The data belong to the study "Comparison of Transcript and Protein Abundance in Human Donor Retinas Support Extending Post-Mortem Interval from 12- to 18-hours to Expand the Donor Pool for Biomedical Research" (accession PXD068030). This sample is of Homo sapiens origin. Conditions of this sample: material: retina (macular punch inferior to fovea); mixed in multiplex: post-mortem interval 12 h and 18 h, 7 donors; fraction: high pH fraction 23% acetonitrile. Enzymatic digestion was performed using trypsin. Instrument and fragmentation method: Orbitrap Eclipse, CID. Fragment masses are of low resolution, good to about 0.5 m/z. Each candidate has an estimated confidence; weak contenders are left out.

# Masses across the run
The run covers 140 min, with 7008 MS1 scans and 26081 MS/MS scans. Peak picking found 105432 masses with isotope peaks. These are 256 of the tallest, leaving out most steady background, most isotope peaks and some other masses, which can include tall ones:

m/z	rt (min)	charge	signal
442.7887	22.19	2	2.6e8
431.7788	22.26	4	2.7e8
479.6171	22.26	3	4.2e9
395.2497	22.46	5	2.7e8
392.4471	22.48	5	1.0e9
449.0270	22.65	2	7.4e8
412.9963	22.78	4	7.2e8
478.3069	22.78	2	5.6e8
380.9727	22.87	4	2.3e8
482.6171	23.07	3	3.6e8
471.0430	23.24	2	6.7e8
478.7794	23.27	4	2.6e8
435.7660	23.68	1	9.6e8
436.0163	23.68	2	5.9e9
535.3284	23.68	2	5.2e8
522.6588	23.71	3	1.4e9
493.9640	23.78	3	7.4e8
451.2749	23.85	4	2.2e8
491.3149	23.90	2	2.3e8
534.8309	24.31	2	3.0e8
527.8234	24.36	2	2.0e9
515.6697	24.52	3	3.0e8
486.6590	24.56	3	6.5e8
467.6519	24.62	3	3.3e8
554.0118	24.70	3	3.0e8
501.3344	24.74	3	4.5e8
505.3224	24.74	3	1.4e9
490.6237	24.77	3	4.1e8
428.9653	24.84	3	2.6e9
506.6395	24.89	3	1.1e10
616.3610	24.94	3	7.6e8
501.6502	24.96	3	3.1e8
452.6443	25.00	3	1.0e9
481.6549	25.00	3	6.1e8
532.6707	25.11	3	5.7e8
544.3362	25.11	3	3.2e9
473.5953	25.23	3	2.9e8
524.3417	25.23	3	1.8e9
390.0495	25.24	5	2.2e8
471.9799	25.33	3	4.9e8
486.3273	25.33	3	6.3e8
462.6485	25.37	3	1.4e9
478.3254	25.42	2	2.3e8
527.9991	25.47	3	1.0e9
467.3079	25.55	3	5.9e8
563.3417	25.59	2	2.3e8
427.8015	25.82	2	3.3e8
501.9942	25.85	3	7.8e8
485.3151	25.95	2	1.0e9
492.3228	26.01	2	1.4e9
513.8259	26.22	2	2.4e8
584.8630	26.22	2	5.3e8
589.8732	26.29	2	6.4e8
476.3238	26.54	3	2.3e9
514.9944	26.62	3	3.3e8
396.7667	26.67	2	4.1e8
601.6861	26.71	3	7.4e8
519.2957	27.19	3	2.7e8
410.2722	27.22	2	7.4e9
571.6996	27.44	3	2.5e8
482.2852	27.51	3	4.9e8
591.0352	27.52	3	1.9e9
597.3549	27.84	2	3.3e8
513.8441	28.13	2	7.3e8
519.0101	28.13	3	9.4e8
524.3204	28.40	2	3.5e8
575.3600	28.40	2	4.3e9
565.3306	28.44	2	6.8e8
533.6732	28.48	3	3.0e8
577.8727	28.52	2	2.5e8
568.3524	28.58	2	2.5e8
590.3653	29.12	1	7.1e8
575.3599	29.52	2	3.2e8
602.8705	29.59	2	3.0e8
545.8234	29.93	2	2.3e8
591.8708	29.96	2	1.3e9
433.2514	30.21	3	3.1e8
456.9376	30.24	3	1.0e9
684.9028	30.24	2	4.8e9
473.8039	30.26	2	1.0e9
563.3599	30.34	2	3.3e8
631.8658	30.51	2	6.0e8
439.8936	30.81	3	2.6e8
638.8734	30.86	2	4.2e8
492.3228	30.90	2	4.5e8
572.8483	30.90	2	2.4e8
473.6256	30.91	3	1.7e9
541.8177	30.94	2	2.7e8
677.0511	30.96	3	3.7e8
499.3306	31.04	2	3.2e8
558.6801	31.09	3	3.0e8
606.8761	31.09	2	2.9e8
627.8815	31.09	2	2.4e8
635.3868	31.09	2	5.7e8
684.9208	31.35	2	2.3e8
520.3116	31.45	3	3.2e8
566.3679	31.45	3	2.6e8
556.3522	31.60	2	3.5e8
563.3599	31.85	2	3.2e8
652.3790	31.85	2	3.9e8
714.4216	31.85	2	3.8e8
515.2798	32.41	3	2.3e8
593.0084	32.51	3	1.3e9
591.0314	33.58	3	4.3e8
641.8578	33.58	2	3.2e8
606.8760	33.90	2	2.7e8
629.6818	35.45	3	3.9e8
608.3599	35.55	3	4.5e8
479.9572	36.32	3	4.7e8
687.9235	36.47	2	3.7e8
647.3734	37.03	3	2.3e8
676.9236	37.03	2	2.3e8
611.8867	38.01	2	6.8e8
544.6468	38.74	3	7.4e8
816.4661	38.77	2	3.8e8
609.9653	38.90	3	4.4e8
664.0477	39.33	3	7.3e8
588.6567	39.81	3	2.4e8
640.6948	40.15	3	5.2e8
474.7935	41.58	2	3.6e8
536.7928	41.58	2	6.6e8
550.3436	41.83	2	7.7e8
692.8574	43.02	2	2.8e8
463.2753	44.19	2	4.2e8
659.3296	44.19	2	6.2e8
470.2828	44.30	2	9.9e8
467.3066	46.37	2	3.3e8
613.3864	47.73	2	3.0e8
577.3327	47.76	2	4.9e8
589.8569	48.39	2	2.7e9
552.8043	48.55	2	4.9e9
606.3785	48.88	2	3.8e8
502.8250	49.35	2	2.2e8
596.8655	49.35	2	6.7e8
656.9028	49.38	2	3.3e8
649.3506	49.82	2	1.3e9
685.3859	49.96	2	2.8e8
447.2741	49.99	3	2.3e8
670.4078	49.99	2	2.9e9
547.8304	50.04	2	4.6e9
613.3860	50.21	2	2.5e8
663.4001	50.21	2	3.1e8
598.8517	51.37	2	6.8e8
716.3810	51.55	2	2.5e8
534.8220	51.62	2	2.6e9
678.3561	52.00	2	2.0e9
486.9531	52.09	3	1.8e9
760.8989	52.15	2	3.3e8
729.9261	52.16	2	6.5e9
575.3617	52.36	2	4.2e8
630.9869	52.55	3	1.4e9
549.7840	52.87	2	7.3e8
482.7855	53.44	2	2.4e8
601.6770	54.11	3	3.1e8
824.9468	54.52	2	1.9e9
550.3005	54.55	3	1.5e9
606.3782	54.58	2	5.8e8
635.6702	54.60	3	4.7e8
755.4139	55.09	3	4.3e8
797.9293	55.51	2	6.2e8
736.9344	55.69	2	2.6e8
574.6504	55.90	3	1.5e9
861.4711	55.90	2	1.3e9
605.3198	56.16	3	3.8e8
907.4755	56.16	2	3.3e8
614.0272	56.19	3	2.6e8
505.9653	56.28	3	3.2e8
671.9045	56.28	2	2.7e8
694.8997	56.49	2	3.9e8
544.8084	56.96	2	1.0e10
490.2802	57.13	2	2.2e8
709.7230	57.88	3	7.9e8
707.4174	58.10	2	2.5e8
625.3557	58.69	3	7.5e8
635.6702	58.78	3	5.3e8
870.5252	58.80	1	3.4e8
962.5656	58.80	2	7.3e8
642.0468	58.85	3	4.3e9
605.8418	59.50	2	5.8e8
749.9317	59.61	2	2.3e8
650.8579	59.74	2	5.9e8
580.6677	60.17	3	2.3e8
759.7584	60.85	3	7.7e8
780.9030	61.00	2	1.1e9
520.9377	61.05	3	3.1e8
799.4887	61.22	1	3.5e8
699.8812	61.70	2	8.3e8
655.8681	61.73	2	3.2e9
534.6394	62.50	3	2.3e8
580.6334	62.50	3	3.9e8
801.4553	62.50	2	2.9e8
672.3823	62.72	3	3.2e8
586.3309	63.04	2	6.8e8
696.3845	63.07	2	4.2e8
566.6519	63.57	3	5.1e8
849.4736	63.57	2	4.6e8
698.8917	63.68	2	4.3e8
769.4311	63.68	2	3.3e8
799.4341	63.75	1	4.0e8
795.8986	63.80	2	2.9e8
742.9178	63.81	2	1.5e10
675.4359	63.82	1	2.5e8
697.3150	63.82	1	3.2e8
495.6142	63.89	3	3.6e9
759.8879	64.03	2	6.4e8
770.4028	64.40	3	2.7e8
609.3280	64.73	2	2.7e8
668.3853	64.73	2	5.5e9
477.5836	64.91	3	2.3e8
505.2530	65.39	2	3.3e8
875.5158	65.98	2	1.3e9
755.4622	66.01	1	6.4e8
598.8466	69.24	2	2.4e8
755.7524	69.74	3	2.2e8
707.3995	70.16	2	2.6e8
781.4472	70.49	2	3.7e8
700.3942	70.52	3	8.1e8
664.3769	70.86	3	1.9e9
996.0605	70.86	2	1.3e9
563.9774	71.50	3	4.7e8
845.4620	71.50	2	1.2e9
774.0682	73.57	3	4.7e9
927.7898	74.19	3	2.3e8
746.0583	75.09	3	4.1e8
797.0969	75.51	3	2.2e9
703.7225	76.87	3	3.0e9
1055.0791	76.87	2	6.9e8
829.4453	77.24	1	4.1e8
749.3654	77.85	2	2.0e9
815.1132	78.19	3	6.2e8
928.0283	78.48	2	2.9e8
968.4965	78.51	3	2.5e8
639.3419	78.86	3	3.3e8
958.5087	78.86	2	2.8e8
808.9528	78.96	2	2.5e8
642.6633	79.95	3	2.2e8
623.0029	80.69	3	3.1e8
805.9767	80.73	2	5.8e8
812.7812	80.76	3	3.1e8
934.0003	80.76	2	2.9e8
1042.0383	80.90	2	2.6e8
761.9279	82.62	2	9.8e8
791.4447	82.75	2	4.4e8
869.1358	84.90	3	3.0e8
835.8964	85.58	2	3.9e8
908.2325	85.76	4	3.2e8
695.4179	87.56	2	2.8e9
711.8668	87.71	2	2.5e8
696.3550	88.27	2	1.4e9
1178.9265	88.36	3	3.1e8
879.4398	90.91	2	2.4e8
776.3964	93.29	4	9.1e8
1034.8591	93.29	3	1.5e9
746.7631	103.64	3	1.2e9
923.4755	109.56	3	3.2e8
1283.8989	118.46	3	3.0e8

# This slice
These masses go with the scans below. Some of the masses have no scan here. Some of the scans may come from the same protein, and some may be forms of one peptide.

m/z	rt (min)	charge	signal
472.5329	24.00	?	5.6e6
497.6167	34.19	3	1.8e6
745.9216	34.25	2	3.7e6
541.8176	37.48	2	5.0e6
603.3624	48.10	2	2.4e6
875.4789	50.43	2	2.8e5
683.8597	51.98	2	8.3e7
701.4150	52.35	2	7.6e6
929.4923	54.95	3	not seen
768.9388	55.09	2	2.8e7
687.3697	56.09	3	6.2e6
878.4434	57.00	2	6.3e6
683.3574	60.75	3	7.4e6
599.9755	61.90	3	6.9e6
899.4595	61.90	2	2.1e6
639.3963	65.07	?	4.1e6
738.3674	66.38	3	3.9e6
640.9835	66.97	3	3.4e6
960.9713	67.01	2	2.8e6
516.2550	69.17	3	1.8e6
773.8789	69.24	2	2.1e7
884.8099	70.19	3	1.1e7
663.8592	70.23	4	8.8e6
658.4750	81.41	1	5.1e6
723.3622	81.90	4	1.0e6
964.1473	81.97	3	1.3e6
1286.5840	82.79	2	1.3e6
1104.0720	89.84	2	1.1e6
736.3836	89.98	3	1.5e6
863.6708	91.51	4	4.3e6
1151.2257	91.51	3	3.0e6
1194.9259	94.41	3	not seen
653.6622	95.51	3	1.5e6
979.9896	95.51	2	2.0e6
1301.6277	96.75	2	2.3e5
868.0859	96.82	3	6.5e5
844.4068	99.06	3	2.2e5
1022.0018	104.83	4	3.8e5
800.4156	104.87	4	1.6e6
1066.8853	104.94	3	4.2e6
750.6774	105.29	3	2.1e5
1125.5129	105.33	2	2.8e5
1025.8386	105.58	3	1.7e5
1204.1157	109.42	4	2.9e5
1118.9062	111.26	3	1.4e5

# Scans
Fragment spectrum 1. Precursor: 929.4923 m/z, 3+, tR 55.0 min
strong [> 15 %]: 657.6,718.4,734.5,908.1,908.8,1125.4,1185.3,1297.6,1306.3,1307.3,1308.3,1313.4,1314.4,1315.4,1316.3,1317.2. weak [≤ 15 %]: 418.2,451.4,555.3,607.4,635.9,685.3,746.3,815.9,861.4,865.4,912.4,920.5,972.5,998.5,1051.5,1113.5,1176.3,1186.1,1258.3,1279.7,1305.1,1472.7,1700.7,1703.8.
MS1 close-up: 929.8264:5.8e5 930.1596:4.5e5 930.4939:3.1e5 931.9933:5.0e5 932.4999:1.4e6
Match: (tmtpro)-LGPLSAEGTTGLAPAGQTSEESRPR - high, 90%
From: Putative tenascin-XA (TNXA, Q16473) (or a close relative)
What each peak is: 418.2 b1 | 657.6 y12^2+ | 685.3 b4 | 908.1 y18^2+ | 972.5 b7 or y19^2+ | 998.5 b19-18^2+ | 1051.5 y21^2+ | 1176.3 y24-18^2+ | 1185.3 y24^2+ | 1258.3 b23^2+ | 1297.6 b24-18^2+ or y12-17 | 1314.4 y12 | 1472.7 b13

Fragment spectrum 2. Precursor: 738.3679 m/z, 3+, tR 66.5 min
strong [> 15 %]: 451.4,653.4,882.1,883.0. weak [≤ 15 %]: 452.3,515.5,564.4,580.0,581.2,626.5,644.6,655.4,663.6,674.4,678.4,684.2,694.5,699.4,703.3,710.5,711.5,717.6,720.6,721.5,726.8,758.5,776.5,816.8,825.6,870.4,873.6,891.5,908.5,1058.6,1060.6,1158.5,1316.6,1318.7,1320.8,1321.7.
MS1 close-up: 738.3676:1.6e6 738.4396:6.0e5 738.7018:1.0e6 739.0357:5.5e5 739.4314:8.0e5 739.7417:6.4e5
Match: (tmtpro)-YLC(cam)EC(cam)QFDDNLK(tmtpro) - very high, 99%
From: Remodeling and spacing factor 1 (RSF1, Q96T23)
What each peak is: 451.4 y1 | 452.3 y1 isotope | 564.4 y2 | 653.4 b7^2+ | 678.4 y3 | 710.5 b8^2+ | 776.5 y4-17 | 825.6 b10^2+ | 870.4 b4 | 882.1 b11^2+ | 891.5 y5-17 | 908.5 y5 | 1158.5 b6

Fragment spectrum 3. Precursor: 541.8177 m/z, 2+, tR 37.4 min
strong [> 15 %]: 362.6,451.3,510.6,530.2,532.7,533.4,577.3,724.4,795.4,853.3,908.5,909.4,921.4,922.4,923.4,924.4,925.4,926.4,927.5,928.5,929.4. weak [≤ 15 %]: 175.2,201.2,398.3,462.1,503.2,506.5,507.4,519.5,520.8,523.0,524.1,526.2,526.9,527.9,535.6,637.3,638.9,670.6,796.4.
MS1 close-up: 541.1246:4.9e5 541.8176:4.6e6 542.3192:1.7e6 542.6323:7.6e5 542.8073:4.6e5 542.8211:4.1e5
Match: (tmtpro)-GSQFAIR - very high, 98%
From: Mitochondrial import receptor subunit TOM7 homolog (TOMM7, Q9P0U1)
What each peak is: 175.2 y1 | 532.7 parent-18^2+ | 577.3 b3 | 724.4 b4 | 795.4 b5 | 796.4 b5 isotope | 908.5 b6 | 909.4 b6 isotope

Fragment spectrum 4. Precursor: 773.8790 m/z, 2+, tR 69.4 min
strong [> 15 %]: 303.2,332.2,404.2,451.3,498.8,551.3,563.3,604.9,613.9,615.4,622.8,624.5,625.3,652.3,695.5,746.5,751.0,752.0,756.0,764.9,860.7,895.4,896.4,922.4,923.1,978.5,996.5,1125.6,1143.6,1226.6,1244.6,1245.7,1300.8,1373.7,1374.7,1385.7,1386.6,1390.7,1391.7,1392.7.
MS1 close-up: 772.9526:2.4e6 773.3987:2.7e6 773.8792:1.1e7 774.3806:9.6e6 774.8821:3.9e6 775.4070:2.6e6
Match: (tmtpro)-EFNAETFTFH - very high, 99%
From: Albumin (ALB, P02768)
What each peak is: 303.2 y2 | 404.2 y3 | 551.3 y4 | 563.3 b2-18 | 652.3 y5 | 695.5 b3 | 764.9 parent-18^2+ | 895.4 b5 | 896.4 b5 isotope | 978.5 b6-18 | 996.5 b6 | 1125.6 b7-18 | 1143.6 b7 | 1226.6 b8-18 | 1244.6 b8 | 1245.7 b8 isotope | 1373.7 b9-18 | 1391.7 b9 | 1392.7 b9 isotope

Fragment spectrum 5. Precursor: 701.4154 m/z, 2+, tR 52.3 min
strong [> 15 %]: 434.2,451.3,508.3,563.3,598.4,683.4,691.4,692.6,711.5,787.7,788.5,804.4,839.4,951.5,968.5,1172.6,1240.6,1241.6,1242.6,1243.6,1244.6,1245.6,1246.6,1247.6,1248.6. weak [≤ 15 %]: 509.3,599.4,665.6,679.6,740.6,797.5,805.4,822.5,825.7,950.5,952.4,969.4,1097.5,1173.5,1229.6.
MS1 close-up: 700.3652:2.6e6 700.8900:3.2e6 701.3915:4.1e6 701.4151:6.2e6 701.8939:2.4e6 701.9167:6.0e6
Match: (tmtpro)-EEGAIFK(tmtpro) - very high, 98%
From: Putative testis-specific Y-encoded-like protein 3 (TSPY26P, Q9H489)
What each peak is: 434.2 b1 | 451.3 y1 | 563.3 b2 | 598.4 y2 | 599.4 y2 isotope | 691.4 b4 | 692.6 parent-18^2+ | 711.5 y3 | 804.4 b5 | 805.4 b5 isotope | 822.5 y5-17 | 839.4 y5 | 950.5 y6-18 | 951.5 b6 | 952.4 b6 isotope | 968.5 y6 | 969.4 y6 isotope

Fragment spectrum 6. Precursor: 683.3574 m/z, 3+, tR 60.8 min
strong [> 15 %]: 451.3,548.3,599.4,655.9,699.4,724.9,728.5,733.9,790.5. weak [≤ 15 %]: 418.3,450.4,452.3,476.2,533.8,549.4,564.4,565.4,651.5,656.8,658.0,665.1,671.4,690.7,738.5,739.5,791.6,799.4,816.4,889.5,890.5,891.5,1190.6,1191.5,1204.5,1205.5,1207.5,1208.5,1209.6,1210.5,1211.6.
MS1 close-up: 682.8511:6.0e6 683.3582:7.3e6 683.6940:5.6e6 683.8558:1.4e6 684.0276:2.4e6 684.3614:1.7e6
Match: (tmtpro)-C(cam)QDETQMISSLK(tmtpro) - very high, 99%
From: Epidermal growth factor receptor substrate 15-like 1 (EPS15L1, Q9UBC2)
What each peak is: 451.3 y1 | 452.3 y1 isotope | 533.8 b6^2+ | 564.4 y2 | 599.4 b7^2+ | 651.5 y3 | 655.9 b8^2+ | 699.4 b9^2+ | 728.5 y10^2+ | 733.9 b10-18^2+ | 738.5 y4 | 739.5 y4 isotope | 790.5 b11-18^2+ | 799.4 b11^2+

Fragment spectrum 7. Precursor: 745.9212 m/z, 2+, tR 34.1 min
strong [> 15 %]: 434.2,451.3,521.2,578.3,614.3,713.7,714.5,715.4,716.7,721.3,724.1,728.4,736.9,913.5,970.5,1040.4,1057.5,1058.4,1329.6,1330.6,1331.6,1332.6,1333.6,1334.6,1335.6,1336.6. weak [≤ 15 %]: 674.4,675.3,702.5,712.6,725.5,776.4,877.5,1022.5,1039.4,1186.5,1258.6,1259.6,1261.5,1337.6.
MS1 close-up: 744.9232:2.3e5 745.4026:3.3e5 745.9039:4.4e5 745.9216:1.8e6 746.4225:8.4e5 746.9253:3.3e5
Match: (tmtpro)-ESGPTTYK(tmtpro) - very high, 99%
From: Immunoglobulin heavy constant mu (IGHM, P01871) (or a close relative)
What each peak is: 434.2 b1 | 451.3 y1 | 521.2 b2 | 578.3 b3 | 614.3 y2 | 675.3 b4 | 715.4 y3 | 736.9 parent-18^2+ | 776.4 b5 | 877.5 b6 | 913.5 y5 | 970.5 y6 | 1022.5 b7-18 | 1040.4 b7 | 1057.5 y7 | 1058.4 y7 isotope

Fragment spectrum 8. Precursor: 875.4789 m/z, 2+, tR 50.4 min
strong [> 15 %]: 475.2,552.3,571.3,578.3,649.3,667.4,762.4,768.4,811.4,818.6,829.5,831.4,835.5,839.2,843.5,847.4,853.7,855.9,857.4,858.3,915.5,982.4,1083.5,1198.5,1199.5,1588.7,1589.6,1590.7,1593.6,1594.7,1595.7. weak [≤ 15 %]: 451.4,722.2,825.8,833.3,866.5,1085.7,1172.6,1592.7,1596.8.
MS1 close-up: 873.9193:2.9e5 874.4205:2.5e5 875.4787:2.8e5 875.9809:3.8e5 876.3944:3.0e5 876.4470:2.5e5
Match: (tmtpro)-GSESGIFTN(deam)TK(tmtpro) - very high, 99%
From: Fibrinogen alpha chain (FGA, P02671)
What each peak is: 451.4 y1 | 552.3 y2 | 578.3 b3 | 649.3 y3-18 | 667.4 y3 | 722.2 b5 | 768.4 y4 | 835.5 b6 | 866.5 parent-18^2+ | 915.5 y5 | 982.4 b7 | 1083.5 b8 | 1085.7 y7 | 1172.6 y8 | 1198.5 b9 | 1199.5 b9 isotope

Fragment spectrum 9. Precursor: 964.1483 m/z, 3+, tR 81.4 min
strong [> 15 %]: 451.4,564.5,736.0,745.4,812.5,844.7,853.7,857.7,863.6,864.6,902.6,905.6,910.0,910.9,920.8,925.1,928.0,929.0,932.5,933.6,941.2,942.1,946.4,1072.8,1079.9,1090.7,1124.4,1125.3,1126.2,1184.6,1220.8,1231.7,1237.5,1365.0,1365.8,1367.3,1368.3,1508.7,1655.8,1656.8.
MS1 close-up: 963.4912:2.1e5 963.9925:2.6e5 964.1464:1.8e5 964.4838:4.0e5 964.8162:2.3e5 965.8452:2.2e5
Match: (tmtpro)-PEVDVMC(cam)TAFHDNEETFLK(tmtpro) - very high, 99%
From: Albumin (ALB, P02768)
What each peak is: 451.4 y1 | 564.5 y2 | 745.4 b4 | 812.5 y4 | 844.7 b5 | 853.7 b12^2+ | 941.2 y5 | 942.1 y5 isotope | 1090.7 b16^2+ | 1184.6 y7 | 1220.8 b18^2+

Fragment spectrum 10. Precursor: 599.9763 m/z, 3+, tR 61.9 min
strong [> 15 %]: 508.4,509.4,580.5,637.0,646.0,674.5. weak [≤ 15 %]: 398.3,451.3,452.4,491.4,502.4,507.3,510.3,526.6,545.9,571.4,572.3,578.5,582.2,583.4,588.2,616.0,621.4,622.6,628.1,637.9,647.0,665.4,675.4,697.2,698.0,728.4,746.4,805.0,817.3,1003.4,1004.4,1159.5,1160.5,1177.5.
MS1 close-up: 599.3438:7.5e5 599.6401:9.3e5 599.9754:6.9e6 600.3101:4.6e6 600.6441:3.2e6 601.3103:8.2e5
Match: C(cam)TELNQAWSSLGK(tmtpro) - very high, 98%
From: Spectrin alpha chain, non-erythrocytic 1 (SPTAN1, Q13813)
What each peak is: 398.3 y5^2+ | 451.3 y1 | 452.4 y1 isotope | 502.4 b8^2+ | 508.4 y2 | 509.4 y2 isotope | 545.9 b9^2+ | 580.5 b10-18^2+ | 621.4 y3 | 622.6 y3 isotope | 637.0 b11-18^2+ | 646.0 b11^2+ | 674.5 b12^2+ | 746.4 b6 | 817.3 b7 | 1003.4 b8 | 1004.4 b8 isotope | 1159.5 b10-18 | 1160.5 b10-18 isotope | 1177.5 b10

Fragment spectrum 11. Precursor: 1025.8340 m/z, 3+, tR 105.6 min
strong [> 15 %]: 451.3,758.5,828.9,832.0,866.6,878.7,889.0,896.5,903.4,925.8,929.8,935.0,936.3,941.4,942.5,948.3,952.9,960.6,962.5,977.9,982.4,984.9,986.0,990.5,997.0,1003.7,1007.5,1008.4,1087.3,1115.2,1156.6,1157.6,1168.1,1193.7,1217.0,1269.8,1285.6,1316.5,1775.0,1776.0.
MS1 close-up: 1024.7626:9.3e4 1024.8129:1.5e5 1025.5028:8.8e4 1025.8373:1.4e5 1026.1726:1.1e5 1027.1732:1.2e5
Match: (tmtpro)-ANPVFDYQLYFQEPGVAEAELEQN - low, 60%
From: Bifunctional epoxide hydrolase 2 (EPHX2, P34913), if the peptide is right
What each peak is: 758.5 b10^2+ | 832.0 b11^2+ or y7 | 903.4 y8 | 948.3 b6 | 960.6 b13^2+ | 1087.3 b16^2+ | 1156.6 y11 | 1157.6 y11 isotope | 1285.6 y12

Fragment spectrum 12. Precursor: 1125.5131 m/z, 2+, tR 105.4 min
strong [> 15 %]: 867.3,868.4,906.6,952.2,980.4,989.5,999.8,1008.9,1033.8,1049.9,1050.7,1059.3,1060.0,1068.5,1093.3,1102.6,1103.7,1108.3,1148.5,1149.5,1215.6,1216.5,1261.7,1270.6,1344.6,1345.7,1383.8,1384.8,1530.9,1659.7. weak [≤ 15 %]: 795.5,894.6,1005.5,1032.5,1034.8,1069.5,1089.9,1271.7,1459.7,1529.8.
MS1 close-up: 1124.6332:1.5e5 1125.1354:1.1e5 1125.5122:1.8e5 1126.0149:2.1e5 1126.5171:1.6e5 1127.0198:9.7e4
Match: (tmtpro)-ASAFNSWFENAEEDLTD - high, 90%
From: Spectrin alpha chain, non-erythrocytic 1 (SPTAN1, Q13813)
What each peak is: 795.5 b5 | 1068.5 b7 | 1069.5 b7 isotope | 1215.6 b8 | 1344.6 b9 | 1529.8 b11

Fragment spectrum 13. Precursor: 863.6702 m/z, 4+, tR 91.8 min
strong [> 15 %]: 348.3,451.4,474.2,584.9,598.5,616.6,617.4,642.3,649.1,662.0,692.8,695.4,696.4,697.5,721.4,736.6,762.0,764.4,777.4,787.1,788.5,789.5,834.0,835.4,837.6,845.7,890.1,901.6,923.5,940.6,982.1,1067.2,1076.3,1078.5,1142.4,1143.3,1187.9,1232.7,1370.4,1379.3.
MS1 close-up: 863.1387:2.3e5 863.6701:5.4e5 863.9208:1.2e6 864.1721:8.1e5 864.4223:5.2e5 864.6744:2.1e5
Match: (tmtpro)-GDPFQNDPFAEQQTTSTDPFGGDPFK(tmtpro) - high, 90%
From: Epidermal growth factor receptor substrate 15-like 1 (EPS15L1, Q9UBC2)
What each peak is: 348.3 y3^2+ | 451.4 y1 | 584.9 y8^2+ | 598.5 y2 | 642.3 y9^2+ | 662.0 b9^2+ | 695.4 y3 | 696.4 y3 isotope | 721.4 b4 | 736.6 y11^2+ | 762.0 b11^2+ | 787.1 y12^2+ | 837.6 y13^2+ | 890.1 b13^2+ | 901.6 y14^2+ | 940.6 b14^2+ | 982.1 b15-18^2+ | 1076.3 b17-18^2+ | 1078.5 b7 | 1142.4 b18^2+ | 1187.9 y19^2+ | 1370.4 b23-18^2+ | 1379.3 b23^2+

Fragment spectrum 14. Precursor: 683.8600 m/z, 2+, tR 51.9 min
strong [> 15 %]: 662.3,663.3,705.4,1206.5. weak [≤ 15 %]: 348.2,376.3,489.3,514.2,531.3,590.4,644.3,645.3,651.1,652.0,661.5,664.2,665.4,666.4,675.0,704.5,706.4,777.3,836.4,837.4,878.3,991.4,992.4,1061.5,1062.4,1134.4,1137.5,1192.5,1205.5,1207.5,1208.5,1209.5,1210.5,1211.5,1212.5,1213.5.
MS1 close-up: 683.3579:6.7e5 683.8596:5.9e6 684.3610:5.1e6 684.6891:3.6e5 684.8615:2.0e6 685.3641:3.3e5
Match: (tmtpro)-ALTDMPQMR - very high, 99%
From: Fibrinogen alpha chain (FGA, P02671)
What each peak is: 348.2 a1 | 376.3 b1 | 489.3 b2 | 514.2 y4-17 | 531.3 y4 | 590.4 b3 | 644.3 y5-18 | 645.3 y5-17 | 662.3 y5 | 663.3 y5 isotope | 675.0 parent-18^2+ | 705.4 b4 | 706.4 b4 isotope | 777.3 y6 | 836.4 b5 | 837.4 b5 isotope | 878.3 y7 | 991.4 y8 | 992.4 y8 isotope | 1061.5 b7 | 1192.5 b8

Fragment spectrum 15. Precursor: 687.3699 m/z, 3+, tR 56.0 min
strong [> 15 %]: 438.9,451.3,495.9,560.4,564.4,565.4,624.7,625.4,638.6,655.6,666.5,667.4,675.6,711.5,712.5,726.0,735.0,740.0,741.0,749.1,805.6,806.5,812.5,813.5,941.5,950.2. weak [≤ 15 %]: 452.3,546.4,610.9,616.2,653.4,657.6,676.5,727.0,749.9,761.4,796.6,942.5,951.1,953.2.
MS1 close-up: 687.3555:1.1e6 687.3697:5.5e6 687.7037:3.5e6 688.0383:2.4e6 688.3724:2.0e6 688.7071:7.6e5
Relative to scan 9, this peptide measures about 830.34 Da lighter. Shared peaks include scan 9's y1, y2, y4 and y5. Moved by the same mass, divided by the ion's charge: that scan's b12^2+ to 438.9 (b5^2+ here), b16^2+ to 675.6 (b9^2+ here), b18^2+ to 805.6 (b11^2+ here).
Match: (tmtpro)-TAFHDNEETFLK(tmtpro) - very high, 99%
From: Albumin (ALB, P02768)
What each peak is: 438.9 b5^2+ | 451.3 y1 | 452.3 y1 isotope | 495.9 b6^2+ | 560.4 b7^2+ | 564.4 y2 | 565.4 y2 isotope | 624.7 b8^2+ | 666.5 b9-18^2+ | 675.6 b9^2+ | 711.5 y3 | 712.5 y3 isotope | 749.1 b10^2+ | 761.4 b4 | 796.6 b11-18^2+ | 805.6 b11^2+ | 812.5 y4 | 813.5 y4 isotope | 941.5 y5 | 942.5 y5 isotope

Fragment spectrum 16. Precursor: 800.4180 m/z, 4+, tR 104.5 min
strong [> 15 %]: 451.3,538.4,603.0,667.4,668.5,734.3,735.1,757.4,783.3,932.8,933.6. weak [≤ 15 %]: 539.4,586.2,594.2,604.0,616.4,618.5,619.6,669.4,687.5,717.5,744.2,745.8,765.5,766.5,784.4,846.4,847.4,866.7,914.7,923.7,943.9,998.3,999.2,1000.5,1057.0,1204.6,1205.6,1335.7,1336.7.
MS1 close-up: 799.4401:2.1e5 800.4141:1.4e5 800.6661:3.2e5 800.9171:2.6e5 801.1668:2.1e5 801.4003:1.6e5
Match: (tmtpro)-IAEVENDEMPADLPSLAADFVESK(tmtpro) - high, 90%
From: Albumin (ALB, P02768)
What each peak is: 451.3 y1 | 538.4 y2 | 539.4 y2 isotope | 603.0 b8^2+ | 618.5 b3 | 667.4 y3 | 668.5 b9^2+ | 717.5 b4 | 766.5 y4 | 846.4 b5 | 866.7 b13^2+ | 923.7 y15-18^2+ | 932.8 y15^2+ | 998.3 y16^2+ | 1204.6 b8 | 1205.6 b8 isotope | 1335.7 b9 | 1336.7 b9 isotope

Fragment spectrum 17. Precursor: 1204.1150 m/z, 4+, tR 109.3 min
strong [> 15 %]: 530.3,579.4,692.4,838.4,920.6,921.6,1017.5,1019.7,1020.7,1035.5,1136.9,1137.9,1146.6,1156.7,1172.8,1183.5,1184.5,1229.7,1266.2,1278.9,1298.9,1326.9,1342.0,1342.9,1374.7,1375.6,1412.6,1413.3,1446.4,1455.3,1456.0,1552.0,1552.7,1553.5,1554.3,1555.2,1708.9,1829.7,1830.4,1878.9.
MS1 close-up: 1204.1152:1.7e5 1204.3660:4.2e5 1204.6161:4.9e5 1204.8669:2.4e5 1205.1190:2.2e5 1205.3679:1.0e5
Match: (tmtpro)-EC(cam)EDVMDWINDK(tmtpro)EAIVTSEELGQDLEHVEVLQK(tmtpro) - high, 90%
From: Spectrin alpha chain, non-erythrocytic 1 (SPTAN1, Q13813)
What each peak is: 579.4 y2 | 692.4 y3 | 838.4 b4 | 920.6 y5 | 921.6 y5 isotope | 1019.7 y6 | 1020.7 y6 isotope | 1136.9 b13^2+ | 1156.7 y7 | 1172.8 b14^2+ | 1183.5 b7 | 1184.5 b7 isotope | 1278.9 b16^2+ | 1298.9 b28^3+ | 1326.9 y21-18^2+ | 1342.0 b29^3+ | 1374.7 b30^3+ | 1412.6 b31^3+ | 1552.0 y22^2+ | 1829.7 b26^2+

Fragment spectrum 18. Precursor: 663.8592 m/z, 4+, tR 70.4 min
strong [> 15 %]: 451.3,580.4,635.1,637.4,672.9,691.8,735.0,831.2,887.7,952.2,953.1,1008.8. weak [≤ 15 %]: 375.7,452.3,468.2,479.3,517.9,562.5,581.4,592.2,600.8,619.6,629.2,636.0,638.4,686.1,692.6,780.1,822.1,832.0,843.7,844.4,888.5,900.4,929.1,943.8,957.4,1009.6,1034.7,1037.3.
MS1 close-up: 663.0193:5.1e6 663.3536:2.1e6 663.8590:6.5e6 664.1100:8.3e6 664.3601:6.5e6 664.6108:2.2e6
Match: (tmtpro)-QEQIDNQYHSLLELGEK(tmtpro) - high, 90%
From: a variant or close relative of Spectrin alpha chain, non-erythrocytic 1 (SPTAN1, Q13813)
What each peak is: 375.7 y4^2+ | 451.3 y1 | 452.3 y1 isotope | 580.4 y2 | 581.4 y2 isotope | 637.4 y3 | 638.4 y3 isotope | 822.1 b11-18^2+ | 831.2 b11^2+ | 887.7 b12^2+ | 952.2 b13^2+ | 1008.8 b14^2+ | 1037.3 b15^2+ or y15-18^2+

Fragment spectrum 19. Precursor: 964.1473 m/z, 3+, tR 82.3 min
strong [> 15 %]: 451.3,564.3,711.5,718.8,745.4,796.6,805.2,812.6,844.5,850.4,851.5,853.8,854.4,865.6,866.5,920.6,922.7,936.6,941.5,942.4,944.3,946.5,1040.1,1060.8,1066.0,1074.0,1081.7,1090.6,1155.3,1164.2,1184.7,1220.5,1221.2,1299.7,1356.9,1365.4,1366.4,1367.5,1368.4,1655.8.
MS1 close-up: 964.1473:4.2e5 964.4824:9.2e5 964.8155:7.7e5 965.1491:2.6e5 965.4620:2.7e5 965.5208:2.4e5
The same precursor as scan 9. The peaks in common include that scan's b12^2+, b16^2+, b18^2+, y1, y2, y4, y5 and y7.
Match: (tmtpro)-PEVDVMC(cam)TAFHDNEETFLK(tmtpro) - very high, 99%
From: Albumin (ALB, P02768)
What each peak is: 451.3 y1 | 564.3 y2 | 711.5 y3 | 718.8 y9^2+ or b10-18^2+ | 745.4 b4 | 796.6 b11^2+ | 812.6 y4 | 844.5 b5 | 853.8 b12^2+ | 941.5 y5 | 942.4 y5 isotope | 1040.1 b15^2+ | 1074.0 y15^2+ | 1081.7 b16-18^2+ | 1090.6 b16^2+ | 1164.2 b17^2+ | 1184.7 y7 | 1220.5 b18^2+ | 1299.7 y8

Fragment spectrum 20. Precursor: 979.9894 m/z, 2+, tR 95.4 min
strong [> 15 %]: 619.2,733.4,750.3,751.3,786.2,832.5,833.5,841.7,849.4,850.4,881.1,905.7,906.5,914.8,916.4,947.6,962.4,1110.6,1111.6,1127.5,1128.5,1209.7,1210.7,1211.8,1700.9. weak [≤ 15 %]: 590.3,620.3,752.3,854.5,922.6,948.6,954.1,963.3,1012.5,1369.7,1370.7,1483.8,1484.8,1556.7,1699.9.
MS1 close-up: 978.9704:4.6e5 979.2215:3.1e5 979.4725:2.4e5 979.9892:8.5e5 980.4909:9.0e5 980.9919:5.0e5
Match: (tmtpro)-VTDLVDYVC(cam)NSEQL - very high, 99%
From: Remodeling and spacing factor 1 (RSF1, Q96T23)
What each peak is: 590.3 y5 | 733.4 b4 | 750.3 y6 | 751.3 y6 isotope | 832.5 b5 | 833.5 b5 isotope | 849.4 y7 | 947.6 b6 | 1012.5 y8 | 1110.6 b7 | 1111.6 b7 isotope | 1127.5 y9 | 1128.5 y9 isotope | 1209.7 b8 | 1369.7 b9 | 1483.8 b10 | 1484.8 b10 isotope | 1699.9 b12

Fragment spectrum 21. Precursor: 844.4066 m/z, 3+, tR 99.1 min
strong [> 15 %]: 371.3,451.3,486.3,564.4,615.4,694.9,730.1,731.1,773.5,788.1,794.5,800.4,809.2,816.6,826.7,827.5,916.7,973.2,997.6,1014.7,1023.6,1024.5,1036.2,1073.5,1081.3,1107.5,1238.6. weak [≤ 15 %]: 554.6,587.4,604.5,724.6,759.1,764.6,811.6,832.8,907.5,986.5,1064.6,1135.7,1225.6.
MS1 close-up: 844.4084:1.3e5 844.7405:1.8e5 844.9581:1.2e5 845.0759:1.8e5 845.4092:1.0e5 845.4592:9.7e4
Match: (tmtpro)-SAFNSWFENAEEDLTDPVR - high, 90%
From: Spectrin alpha chain, non-erythrocytic 1 (SPTAN1, Q13813)
What each peak is: 371.3 y3 | 486.3 y4 | 587.4 y5 | 724.6 b4 | 730.1 b10^2+ | 759.1 y13-18^2+ | 794.5 b11^2+ or b5-17 | 811.6 b5 | 907.5 b13-18^2+ | 916.7 b13^2+ | 973.2 b14^2+ | 997.6 b6 | 1014.7 b15-18^2+ | 1023.6 b15^2+ | 1073.5 y9 | 1081.3 b16^2+

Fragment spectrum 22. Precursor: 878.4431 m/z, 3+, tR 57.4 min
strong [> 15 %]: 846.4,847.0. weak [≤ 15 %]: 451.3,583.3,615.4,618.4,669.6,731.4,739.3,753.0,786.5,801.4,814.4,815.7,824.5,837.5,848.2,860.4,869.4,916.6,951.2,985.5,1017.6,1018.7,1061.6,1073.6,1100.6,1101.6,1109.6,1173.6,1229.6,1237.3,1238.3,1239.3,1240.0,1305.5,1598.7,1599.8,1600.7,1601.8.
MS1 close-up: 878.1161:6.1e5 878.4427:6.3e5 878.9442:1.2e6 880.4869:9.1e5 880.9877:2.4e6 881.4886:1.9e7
Match: (tmtpro)-NQALNTDNYGHDLASVQALQR isolated at M+1 - low, 60%; else (tmtpro)-NQALN(deam)TDNYGHDLASVQALQR - very low, 20%; else (tmtpro)-NQALNTDN(deam)YGHDLASVQALQR - very low, 5%
From: Spectrin alpha chain, non-erythrocytic 1 (SPTAN1, Q13813)
What each peak is, assuming the first: 615.4 y5 | 618.4 b3 | 731.4 b4 | 786.5 y14^2+ | 801.4 y7 | 824.5 b12^2+ | 916.6 b14^2+ | 985.5 y9 | 1061.6 b7 | 1073.6 b17^2+ | 1100.6 y10 | 1101.6 y10 isotope | 1229.6 b20^2+

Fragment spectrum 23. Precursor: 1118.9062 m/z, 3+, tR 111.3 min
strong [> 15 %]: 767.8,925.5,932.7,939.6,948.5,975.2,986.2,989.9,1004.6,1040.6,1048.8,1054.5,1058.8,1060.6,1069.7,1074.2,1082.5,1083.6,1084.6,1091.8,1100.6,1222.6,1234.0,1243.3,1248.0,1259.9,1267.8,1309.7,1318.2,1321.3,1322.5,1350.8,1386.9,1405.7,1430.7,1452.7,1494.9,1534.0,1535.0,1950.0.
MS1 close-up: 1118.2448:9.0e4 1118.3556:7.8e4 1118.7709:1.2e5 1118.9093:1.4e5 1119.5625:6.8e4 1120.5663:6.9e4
Match: no reliable match

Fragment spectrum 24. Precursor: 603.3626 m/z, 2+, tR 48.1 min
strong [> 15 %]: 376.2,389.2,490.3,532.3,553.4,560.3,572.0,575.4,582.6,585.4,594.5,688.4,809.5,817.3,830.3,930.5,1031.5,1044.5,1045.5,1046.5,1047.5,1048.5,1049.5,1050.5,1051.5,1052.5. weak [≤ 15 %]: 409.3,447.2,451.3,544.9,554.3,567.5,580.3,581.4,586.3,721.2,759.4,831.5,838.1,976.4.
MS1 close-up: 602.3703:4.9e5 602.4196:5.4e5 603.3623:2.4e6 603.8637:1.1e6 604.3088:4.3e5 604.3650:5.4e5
Match: (tmtpro)-AALQELTR - very high, 99%
From: DNA-directed RNA polymerase I subunit RPA2 (POLR1B, Q9H9Y6)
What each peak is: 376.2 b1 | 389.2 y3 | 447.2 b2 | 532.3 a3 | 560.3 b3 | 594.5 parent-18^2+ | 688.4 b4 | 759.4 y6 | 817.3 b5 | 830.3 y7 | 831.5 y7 isotope | 930.5 b6 | 1031.5 b7

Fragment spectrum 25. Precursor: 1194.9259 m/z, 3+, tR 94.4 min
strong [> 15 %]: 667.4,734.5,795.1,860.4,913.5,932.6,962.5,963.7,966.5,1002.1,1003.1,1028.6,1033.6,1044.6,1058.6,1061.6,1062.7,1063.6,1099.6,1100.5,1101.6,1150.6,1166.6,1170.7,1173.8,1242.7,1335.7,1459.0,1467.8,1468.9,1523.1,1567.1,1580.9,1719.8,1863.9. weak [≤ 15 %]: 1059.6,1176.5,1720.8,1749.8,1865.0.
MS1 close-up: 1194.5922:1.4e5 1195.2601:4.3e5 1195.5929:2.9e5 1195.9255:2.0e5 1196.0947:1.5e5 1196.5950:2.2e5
Relative to scan 16, the neutral mass is about 384.11 Da heavier. Shared peaks include scan 16's y3 and y15^2+. Moved by the same mass, divided by the ion's charge: scan 16's b4 to 1101.6 (b7 here), b8^2+ to 795.1 (b11^2+ here), b9 to 1719.8 (b12 here), b9^2+ to 860.4 (b12^2+ here), b13^2+ to 1058.6 (b16^2+ here).
Match: (tmtpro)-SHC(cam)IAEVENDEMPADLPSLAADFVESK(tmtpro) - very high, 99%
From: Albumin (ALB, P02768)
What each peak is: 667.4 y3 | 734.5 y11^2+ | 795.1 b11^2+ | 860.4 b12^2+ | 913.5 y5 | 932.6 y15^2+ | 1002.1 b15^2+ | 1028.6 y6 | 1058.6 b16^2+ | 1099.6 y7 | 1100.5 y7 isotope | 1101.6 b7 | 1150.6 b18^2+ | 1170.7 y8 | 1242.7 b20^2+ | 1335.7 b22^2+ | 1459.0 b24^2+ | 1467.8 y11 | 1468.9 y11 isotope | 1523.1 b25^2+ | 1567.1 b26^2+ | 1580.9 y12 | 1719.8 b12 | 1720.8 b12 isotope | 1863.9 y15 | 1865.0 y15 isotope

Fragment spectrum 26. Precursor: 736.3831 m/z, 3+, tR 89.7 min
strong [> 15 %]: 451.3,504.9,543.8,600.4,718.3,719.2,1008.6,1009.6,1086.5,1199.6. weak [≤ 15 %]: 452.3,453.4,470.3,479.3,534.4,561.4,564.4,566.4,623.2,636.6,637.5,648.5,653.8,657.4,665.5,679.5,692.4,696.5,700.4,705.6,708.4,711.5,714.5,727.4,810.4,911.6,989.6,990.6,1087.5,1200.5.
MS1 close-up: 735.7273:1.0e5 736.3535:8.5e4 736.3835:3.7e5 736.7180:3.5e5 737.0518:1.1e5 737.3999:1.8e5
Match: (tmtpro)-EEC(cam)SFELPPGALDGLLR - high, 90%
From: Rab11 family-interacting protein 5 (RAB11FIP5, Q9BXF6)
What each peak is: 504.9 y10^2+ | 543.8 b6^2+ | 561.4 y11^2+ | 600.4 b7^2+ | 810.4 b4 | 911.6 y9 | 1008.6 y10 | 1009.6 y10 isotope | 1086.5 b6 | 1087.5 b6 isotope | 1199.6 b7 | 1200.5 b7 isotope

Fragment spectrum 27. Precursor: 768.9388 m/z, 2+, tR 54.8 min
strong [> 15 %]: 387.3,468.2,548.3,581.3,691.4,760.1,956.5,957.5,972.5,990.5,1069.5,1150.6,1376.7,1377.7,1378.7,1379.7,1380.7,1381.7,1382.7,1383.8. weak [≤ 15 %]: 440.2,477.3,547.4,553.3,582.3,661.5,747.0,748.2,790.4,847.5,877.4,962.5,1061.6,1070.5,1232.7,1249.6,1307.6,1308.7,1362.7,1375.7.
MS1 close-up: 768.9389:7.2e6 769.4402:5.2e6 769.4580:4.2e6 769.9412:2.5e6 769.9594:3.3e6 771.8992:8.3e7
Match: (tmtpro)-YIPTQQDVLR - low, 50%; else (tmtpro)-YLPTQQDVLR - low, 50%
From: Guanine nucleotide-binding protein G(i) subunit alpha-3 (GNAI3, P08754) (or a close relative)
What each peak is, assuming the first: 387.3 y3 | 440.2 a1 | 468.2 b1 | 553.3 a2 | 581.3 b2 | 582.3 b2 isotope | 760.1 parent-18^2+ | 956.5 y8 | 957.5 y8 isotope | 1069.5 y9 | 1070.5 y9 isotope | 1150.6 b7 | 1232.7 b8-17 | 1249.6 b8 | 1362.7 b9

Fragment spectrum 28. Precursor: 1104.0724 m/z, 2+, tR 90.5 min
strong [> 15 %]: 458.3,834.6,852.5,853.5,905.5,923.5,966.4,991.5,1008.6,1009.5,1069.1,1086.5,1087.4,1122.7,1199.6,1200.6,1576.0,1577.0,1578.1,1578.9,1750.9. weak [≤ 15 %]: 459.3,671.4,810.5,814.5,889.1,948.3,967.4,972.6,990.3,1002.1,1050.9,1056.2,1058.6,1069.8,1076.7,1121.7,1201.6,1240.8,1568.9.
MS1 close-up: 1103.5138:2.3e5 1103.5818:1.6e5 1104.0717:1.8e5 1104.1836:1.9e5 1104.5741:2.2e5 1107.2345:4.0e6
Same neutral mass as scan 26, at another charge. Recurring here: that scan's b4, b6, b7 and y10.
Match: (tmtpro)-EEC(cam)SFELPPGALDGLLR - high, 90%
From: Rab11 family-interacting protein 5 (RAB11FIP5, Q9BXF6)
What each peak is: 458.3 y4 | 810.5 b4 | 814.5 y8 | 1008.6 y10 | 1009.5 y10 isotope | 1058.6 a6 | 1086.5 b6 | 1087.4 b6 isotope | 1121.7 y11 | 1199.6 b7 | 1200.6 b7 isotope

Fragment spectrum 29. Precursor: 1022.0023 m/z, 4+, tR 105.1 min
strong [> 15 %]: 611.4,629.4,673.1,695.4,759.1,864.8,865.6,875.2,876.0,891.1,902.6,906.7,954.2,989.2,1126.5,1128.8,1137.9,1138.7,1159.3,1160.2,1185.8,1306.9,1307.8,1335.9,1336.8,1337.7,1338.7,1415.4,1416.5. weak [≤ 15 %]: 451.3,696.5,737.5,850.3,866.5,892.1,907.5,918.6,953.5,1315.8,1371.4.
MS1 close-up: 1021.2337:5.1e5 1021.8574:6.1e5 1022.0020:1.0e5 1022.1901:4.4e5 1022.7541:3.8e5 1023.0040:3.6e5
Match: SHC(cam)IAEVENDEMPADLPSLAADFVESK(tmtpro)DVC(cam)K(tmtpro) - high, 90%
From: Albumin (ALB, P02768)
What each peak is: 451.3 y1 | 611.4 y2 | 629.4 y5^2+ | 673.1 y6^2+ | 737.5 y7^2+ | 759.1 y15^3+ | 850.3 b15^2+ | 891.1 y19^3+ | 906.7 b16^2+ | 953.5 y11^2+ | 989.2 y12^2+ or b18-18^2+ | 1128.8 y15-18^2+ | 1137.9 y15^2+ | 1159.3 b29^3+ | 1306.9 b24^2+ | 1335.9 y19^2+ | 1371.4 b25^2+

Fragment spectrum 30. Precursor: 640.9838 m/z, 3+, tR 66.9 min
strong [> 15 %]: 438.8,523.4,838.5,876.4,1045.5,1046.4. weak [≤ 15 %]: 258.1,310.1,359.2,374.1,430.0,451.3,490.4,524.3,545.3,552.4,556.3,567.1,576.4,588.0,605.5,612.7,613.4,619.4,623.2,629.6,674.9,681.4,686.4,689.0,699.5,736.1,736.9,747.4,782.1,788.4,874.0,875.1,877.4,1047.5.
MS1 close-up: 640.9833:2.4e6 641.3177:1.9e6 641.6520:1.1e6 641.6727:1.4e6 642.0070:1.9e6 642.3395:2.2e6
Match: (tmtpro)-ANEQEPC(cam)GWWLAR - very high, 99%
From: RNA-binding protein FXR2 (FXR2, P51116)
What each peak is: 359.2 y3 | 438.8 b5^2+ | 490.4 b2 | 523.4 y8^2+ | 545.3 y4 | 588.0 y9^2+ | 619.4 b3 | 689.0 b9^2+ | 747.4 b4 | 782.1 b10^2+ | 788.4 y6 | 838.5 b11^2+ | 874.0 b12^2+ | 876.4 b5 | 877.4 b5 isotope | 1045.5 y8 | 1046.4 y8 isotope

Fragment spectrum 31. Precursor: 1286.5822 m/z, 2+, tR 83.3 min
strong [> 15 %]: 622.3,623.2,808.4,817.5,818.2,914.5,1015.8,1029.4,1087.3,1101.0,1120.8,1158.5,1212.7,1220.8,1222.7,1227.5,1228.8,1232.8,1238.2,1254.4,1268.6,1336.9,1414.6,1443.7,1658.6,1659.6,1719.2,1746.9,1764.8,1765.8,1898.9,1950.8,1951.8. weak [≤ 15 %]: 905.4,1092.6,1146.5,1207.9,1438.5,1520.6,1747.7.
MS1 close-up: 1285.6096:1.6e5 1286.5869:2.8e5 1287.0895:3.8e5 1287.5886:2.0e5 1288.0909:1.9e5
Match: (tmtpro)-DSDWPFC(cam)SDEDWNYK(tmtpro) - very high, 99%
From: Fibrinogen alpha chain (FGA, P02671)
What each peak is: 622.3 b3 | 623.2 b3 isotope | 808.4 b4 | 905.4 b5 | 914.5 y4 | 1029.4 y5 | 1158.5 y6 | 1212.7 b7 | 1414.6 b9 | 1520.6 y9 | 1658.6 b11 | 1659.6 b11 isotope | 1764.8 y11 | 1765.8 y11 isotope | 1950.8 y12 | 1951.8 y12 isotope

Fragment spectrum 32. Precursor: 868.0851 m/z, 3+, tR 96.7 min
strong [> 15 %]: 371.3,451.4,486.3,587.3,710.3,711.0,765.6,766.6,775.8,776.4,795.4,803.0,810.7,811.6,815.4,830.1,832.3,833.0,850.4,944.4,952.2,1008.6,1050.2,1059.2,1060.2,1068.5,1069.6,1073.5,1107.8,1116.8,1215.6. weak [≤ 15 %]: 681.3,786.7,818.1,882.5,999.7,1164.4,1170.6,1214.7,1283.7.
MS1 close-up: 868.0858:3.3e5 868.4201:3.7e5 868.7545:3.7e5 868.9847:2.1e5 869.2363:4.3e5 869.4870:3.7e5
Relative to scan 21, this peptide measures about 71.04 Da heavier. The peaks in common include that scan's y3, y4, y5 and y9. Shifted by that mass, divided by the ion's charge: scan 21's b4 to 795.4 (b5 here), b5 to 882.5 (b6 here), b6 to 1068.5 (b7 here), b10^2+ to 765.6 (b11^2+ here), b13^2+ to 952.2 (b14^2+ here).
Match: (tmtpro)-ASAFNSWFENAEEDLTDPVR - very high, 99%
From: Spectrin alpha chain, non-erythrocytic 1 (SPTAN1, Q13813)
What each peak is: 371.3 y3 | 486.3 y4 | 587.3 y5 | 681.3 b4 | 765.6 b11^2+ | 795.4 b5 | 815.4 y7 | 830.1 b12^2+ | 882.5 b6 | 944.4 y8 | 952.2 b14^2+ | 999.7 b15-18^2+ | 1008.6 b15^2+ | 1050.2 b16-18^2+ | 1059.2 b16^2+ | 1068.5 b7 | 1069.6 b7 isotope | 1073.5 y9 | 1116.8 b17^2+ | 1214.7 b19^2+ | 1215.6 b8

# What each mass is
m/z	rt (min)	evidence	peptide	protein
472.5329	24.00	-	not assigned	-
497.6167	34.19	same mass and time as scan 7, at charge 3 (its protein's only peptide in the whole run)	(tmtpro)-ESGPTTYK(tmtpro)	IGHM (or a close relative) (rests on one peptide)
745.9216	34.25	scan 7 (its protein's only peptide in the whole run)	(tmtpro)-ESGPTTYK(tmtpro)	IGHM (or a close relative) (rests on one peptide)
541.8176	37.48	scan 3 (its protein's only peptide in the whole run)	(tmtpro)-GSQFAIR	TOMM7 (rests on one peptide)
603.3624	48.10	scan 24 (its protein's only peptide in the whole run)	(tmtpro)-AALQELTR	POLR1B (rests on one peptide)
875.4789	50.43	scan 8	(tmtpro)-GSESGIFTN(deam)TK(tmtpro)	FGA
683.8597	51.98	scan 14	(tmtpro)-ALTDMPQMR	FGA
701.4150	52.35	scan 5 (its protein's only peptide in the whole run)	(tmtpro)-EEGAIFK(tmtpro)	TSPY26P (rests on one peptide)
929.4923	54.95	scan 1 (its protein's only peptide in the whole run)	(tmtpro)-LGPLSAEGTTGLAPAGQTSEESRPR	TNXA (or a close relative) (rests on one peptide)
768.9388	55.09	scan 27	(tmtpro)-YIPTQQDVLR (I or L uncertain)	GNAI3 (or a close relative)
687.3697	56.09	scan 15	(tmtpro)-TAFHDNEETFLK(tmtpro)	ALB
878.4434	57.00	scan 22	(tmtpro)-NQALNTDNYGHDLASVQALQR isolated at M+1 (modification uncertain)	SPTAN1
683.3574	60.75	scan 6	(tmtpro)-C(cam)QDETQMISSLK(tmtpro)	EPS15L1
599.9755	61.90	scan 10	C(cam)TELNQAWSSLGK(tmtpro)	SPTAN1
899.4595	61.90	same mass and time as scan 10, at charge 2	C(cam)TELNQAWSSLGK(tmtpro)	SPTAN1
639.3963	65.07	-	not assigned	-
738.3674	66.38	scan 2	(tmtpro)-YLC(cam)EC(cam)QFDDNLK(tmtpro)	RSF1
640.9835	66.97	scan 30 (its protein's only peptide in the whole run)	(tmtpro)-ANEQEPC(cam)GWWLAR	FXR2 (rests on one peptide)
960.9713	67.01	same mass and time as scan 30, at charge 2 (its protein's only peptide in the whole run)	(tmtpro)-ANEQEPC(cam)GWWLAR	FXR2 (rests on one peptide)
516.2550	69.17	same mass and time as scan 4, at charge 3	(tmtpro)-EFNAETFTFH	ALB
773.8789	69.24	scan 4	(tmtpro)-EFNAETFTFH	ALB
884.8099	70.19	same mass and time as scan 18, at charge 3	(tmtpro)-QEQIDNQYHSLLELGEK(tmtpro)	a variant or close relative of SPTAN1
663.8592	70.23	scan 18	(tmtpro)-QEQIDNQYHSLLELGEK(tmtpro)	a variant or close relative of SPTAN1
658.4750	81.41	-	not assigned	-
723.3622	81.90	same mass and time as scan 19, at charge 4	(tmtpro)-PEVDVMC(cam)TAFHDNEETFLK(tmtpro)	ALB
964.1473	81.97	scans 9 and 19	(tmtpro)-PEVDVMC(cam)TAFHDNEETFLK(tmtpro)	ALB
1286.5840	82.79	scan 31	(tmtpro)-DSDWPFC(cam)SDEDWNYK(tmtpro)	FGA
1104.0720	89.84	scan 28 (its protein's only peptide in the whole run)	(tmtpro)-EEC(cam)SFELPPGALDGLLR	RAB11FIP5 (rests on one peptide)
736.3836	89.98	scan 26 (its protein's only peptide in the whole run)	(tmtpro)-EEC(cam)SFELPPGALDGLLR	RAB11FIP5 (rests on one peptide)
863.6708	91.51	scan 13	(tmtpro)-GDPFQNDPFAEQQTTSTDPFGGDPFK(tmtpro)	EPS15L1
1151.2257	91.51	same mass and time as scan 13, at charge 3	(tmtpro)-GDPFQNDPFAEQQTTSTDPFGGDPFK(tmtpro)	EPS15L1
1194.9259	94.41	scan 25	(tmtpro)-SHC(cam)IAEVENDEMPADLPSLAADFVESK(tmtpro)	ALB
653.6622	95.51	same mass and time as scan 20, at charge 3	(tmtpro)-VTDLVDYVC(cam)NSEQL	RSF1
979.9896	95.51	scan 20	(tmtpro)-VTDLVDYVC(cam)NSEQL	RSF1
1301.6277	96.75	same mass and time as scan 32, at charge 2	(tmtpro)-ASAFNSWFENAEEDLTDPVR	SPTAN1
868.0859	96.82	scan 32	(tmtpro)-ASAFNSWFENAEEDLTDPVR	SPTAN1
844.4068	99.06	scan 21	(tmtpro)-SAFNSWFENAEEDLTDPVR	SPTAN1
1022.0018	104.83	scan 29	SHC(cam)IAEVENDEMPADLPSLAADFVESK(tmtpro)DVC(cam)K(tmtpro)	ALB
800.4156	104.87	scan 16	(tmtpro)-IAEVENDEMPADLPSLAADFVESK(tmtpro)	ALB
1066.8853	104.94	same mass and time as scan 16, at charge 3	(tmtpro)-IAEVENDEMPADLPSLAADFVESK(tmtpro)	ALB
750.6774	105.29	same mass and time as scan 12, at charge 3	(tmtpro)-ASAFNSWFENAEEDLTD	SPTAN1
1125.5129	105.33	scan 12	(tmtpro)-ASAFNSWFENAEEDLTD	SPTAN1
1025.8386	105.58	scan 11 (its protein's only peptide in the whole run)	(tmtpro)-ANPVFDYQLYFQEPGVAEAELEQN (uncertain)	EPHX2, if the peptide is right (rests on one peptide)
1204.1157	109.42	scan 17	(tmtpro)-EC(cam)EDVMDWINDK(tmtpro)EAIVTSEELGQDLEHVEVLQK(tmtpro)	SPTAN1
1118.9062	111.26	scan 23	not assigned	-

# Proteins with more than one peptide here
- Scans 2 and 20: 2 peptides of Remodeling and spacing factor 1 (RSF1, Q96T23). These scans cover residues 125-136 and 1428-1441 of its 1441 residues.
- Scans 4, 9, 15, 16, 19, 25 and 29: 6 peptides of Albumin (ALB, P02768). These scans cover residues 142-160, 311-341 and 525-534 of its 609 residues.
- Scans 6 and 13: 2 peptides of Epidermal growth factor receptor substrate 15-like 1 (EPS15L1, Q9UBC2). These scans cover residues 470-481 and 639-664 of its 864 residues.
- Scans 8, 14 and 31: 3 peptides of Fibrinogen alpha chain (FGA, P02671). These scans cover residues 49-63, 250-258 and 548-558 of its 866 residues.
- Scans 10, 12, 17, 18, 21, 22 and 32: 7 peptides of Spectrin alpha chain, non-erythrocytic 1 (SPTAN1, Q13813) or of its close relatives.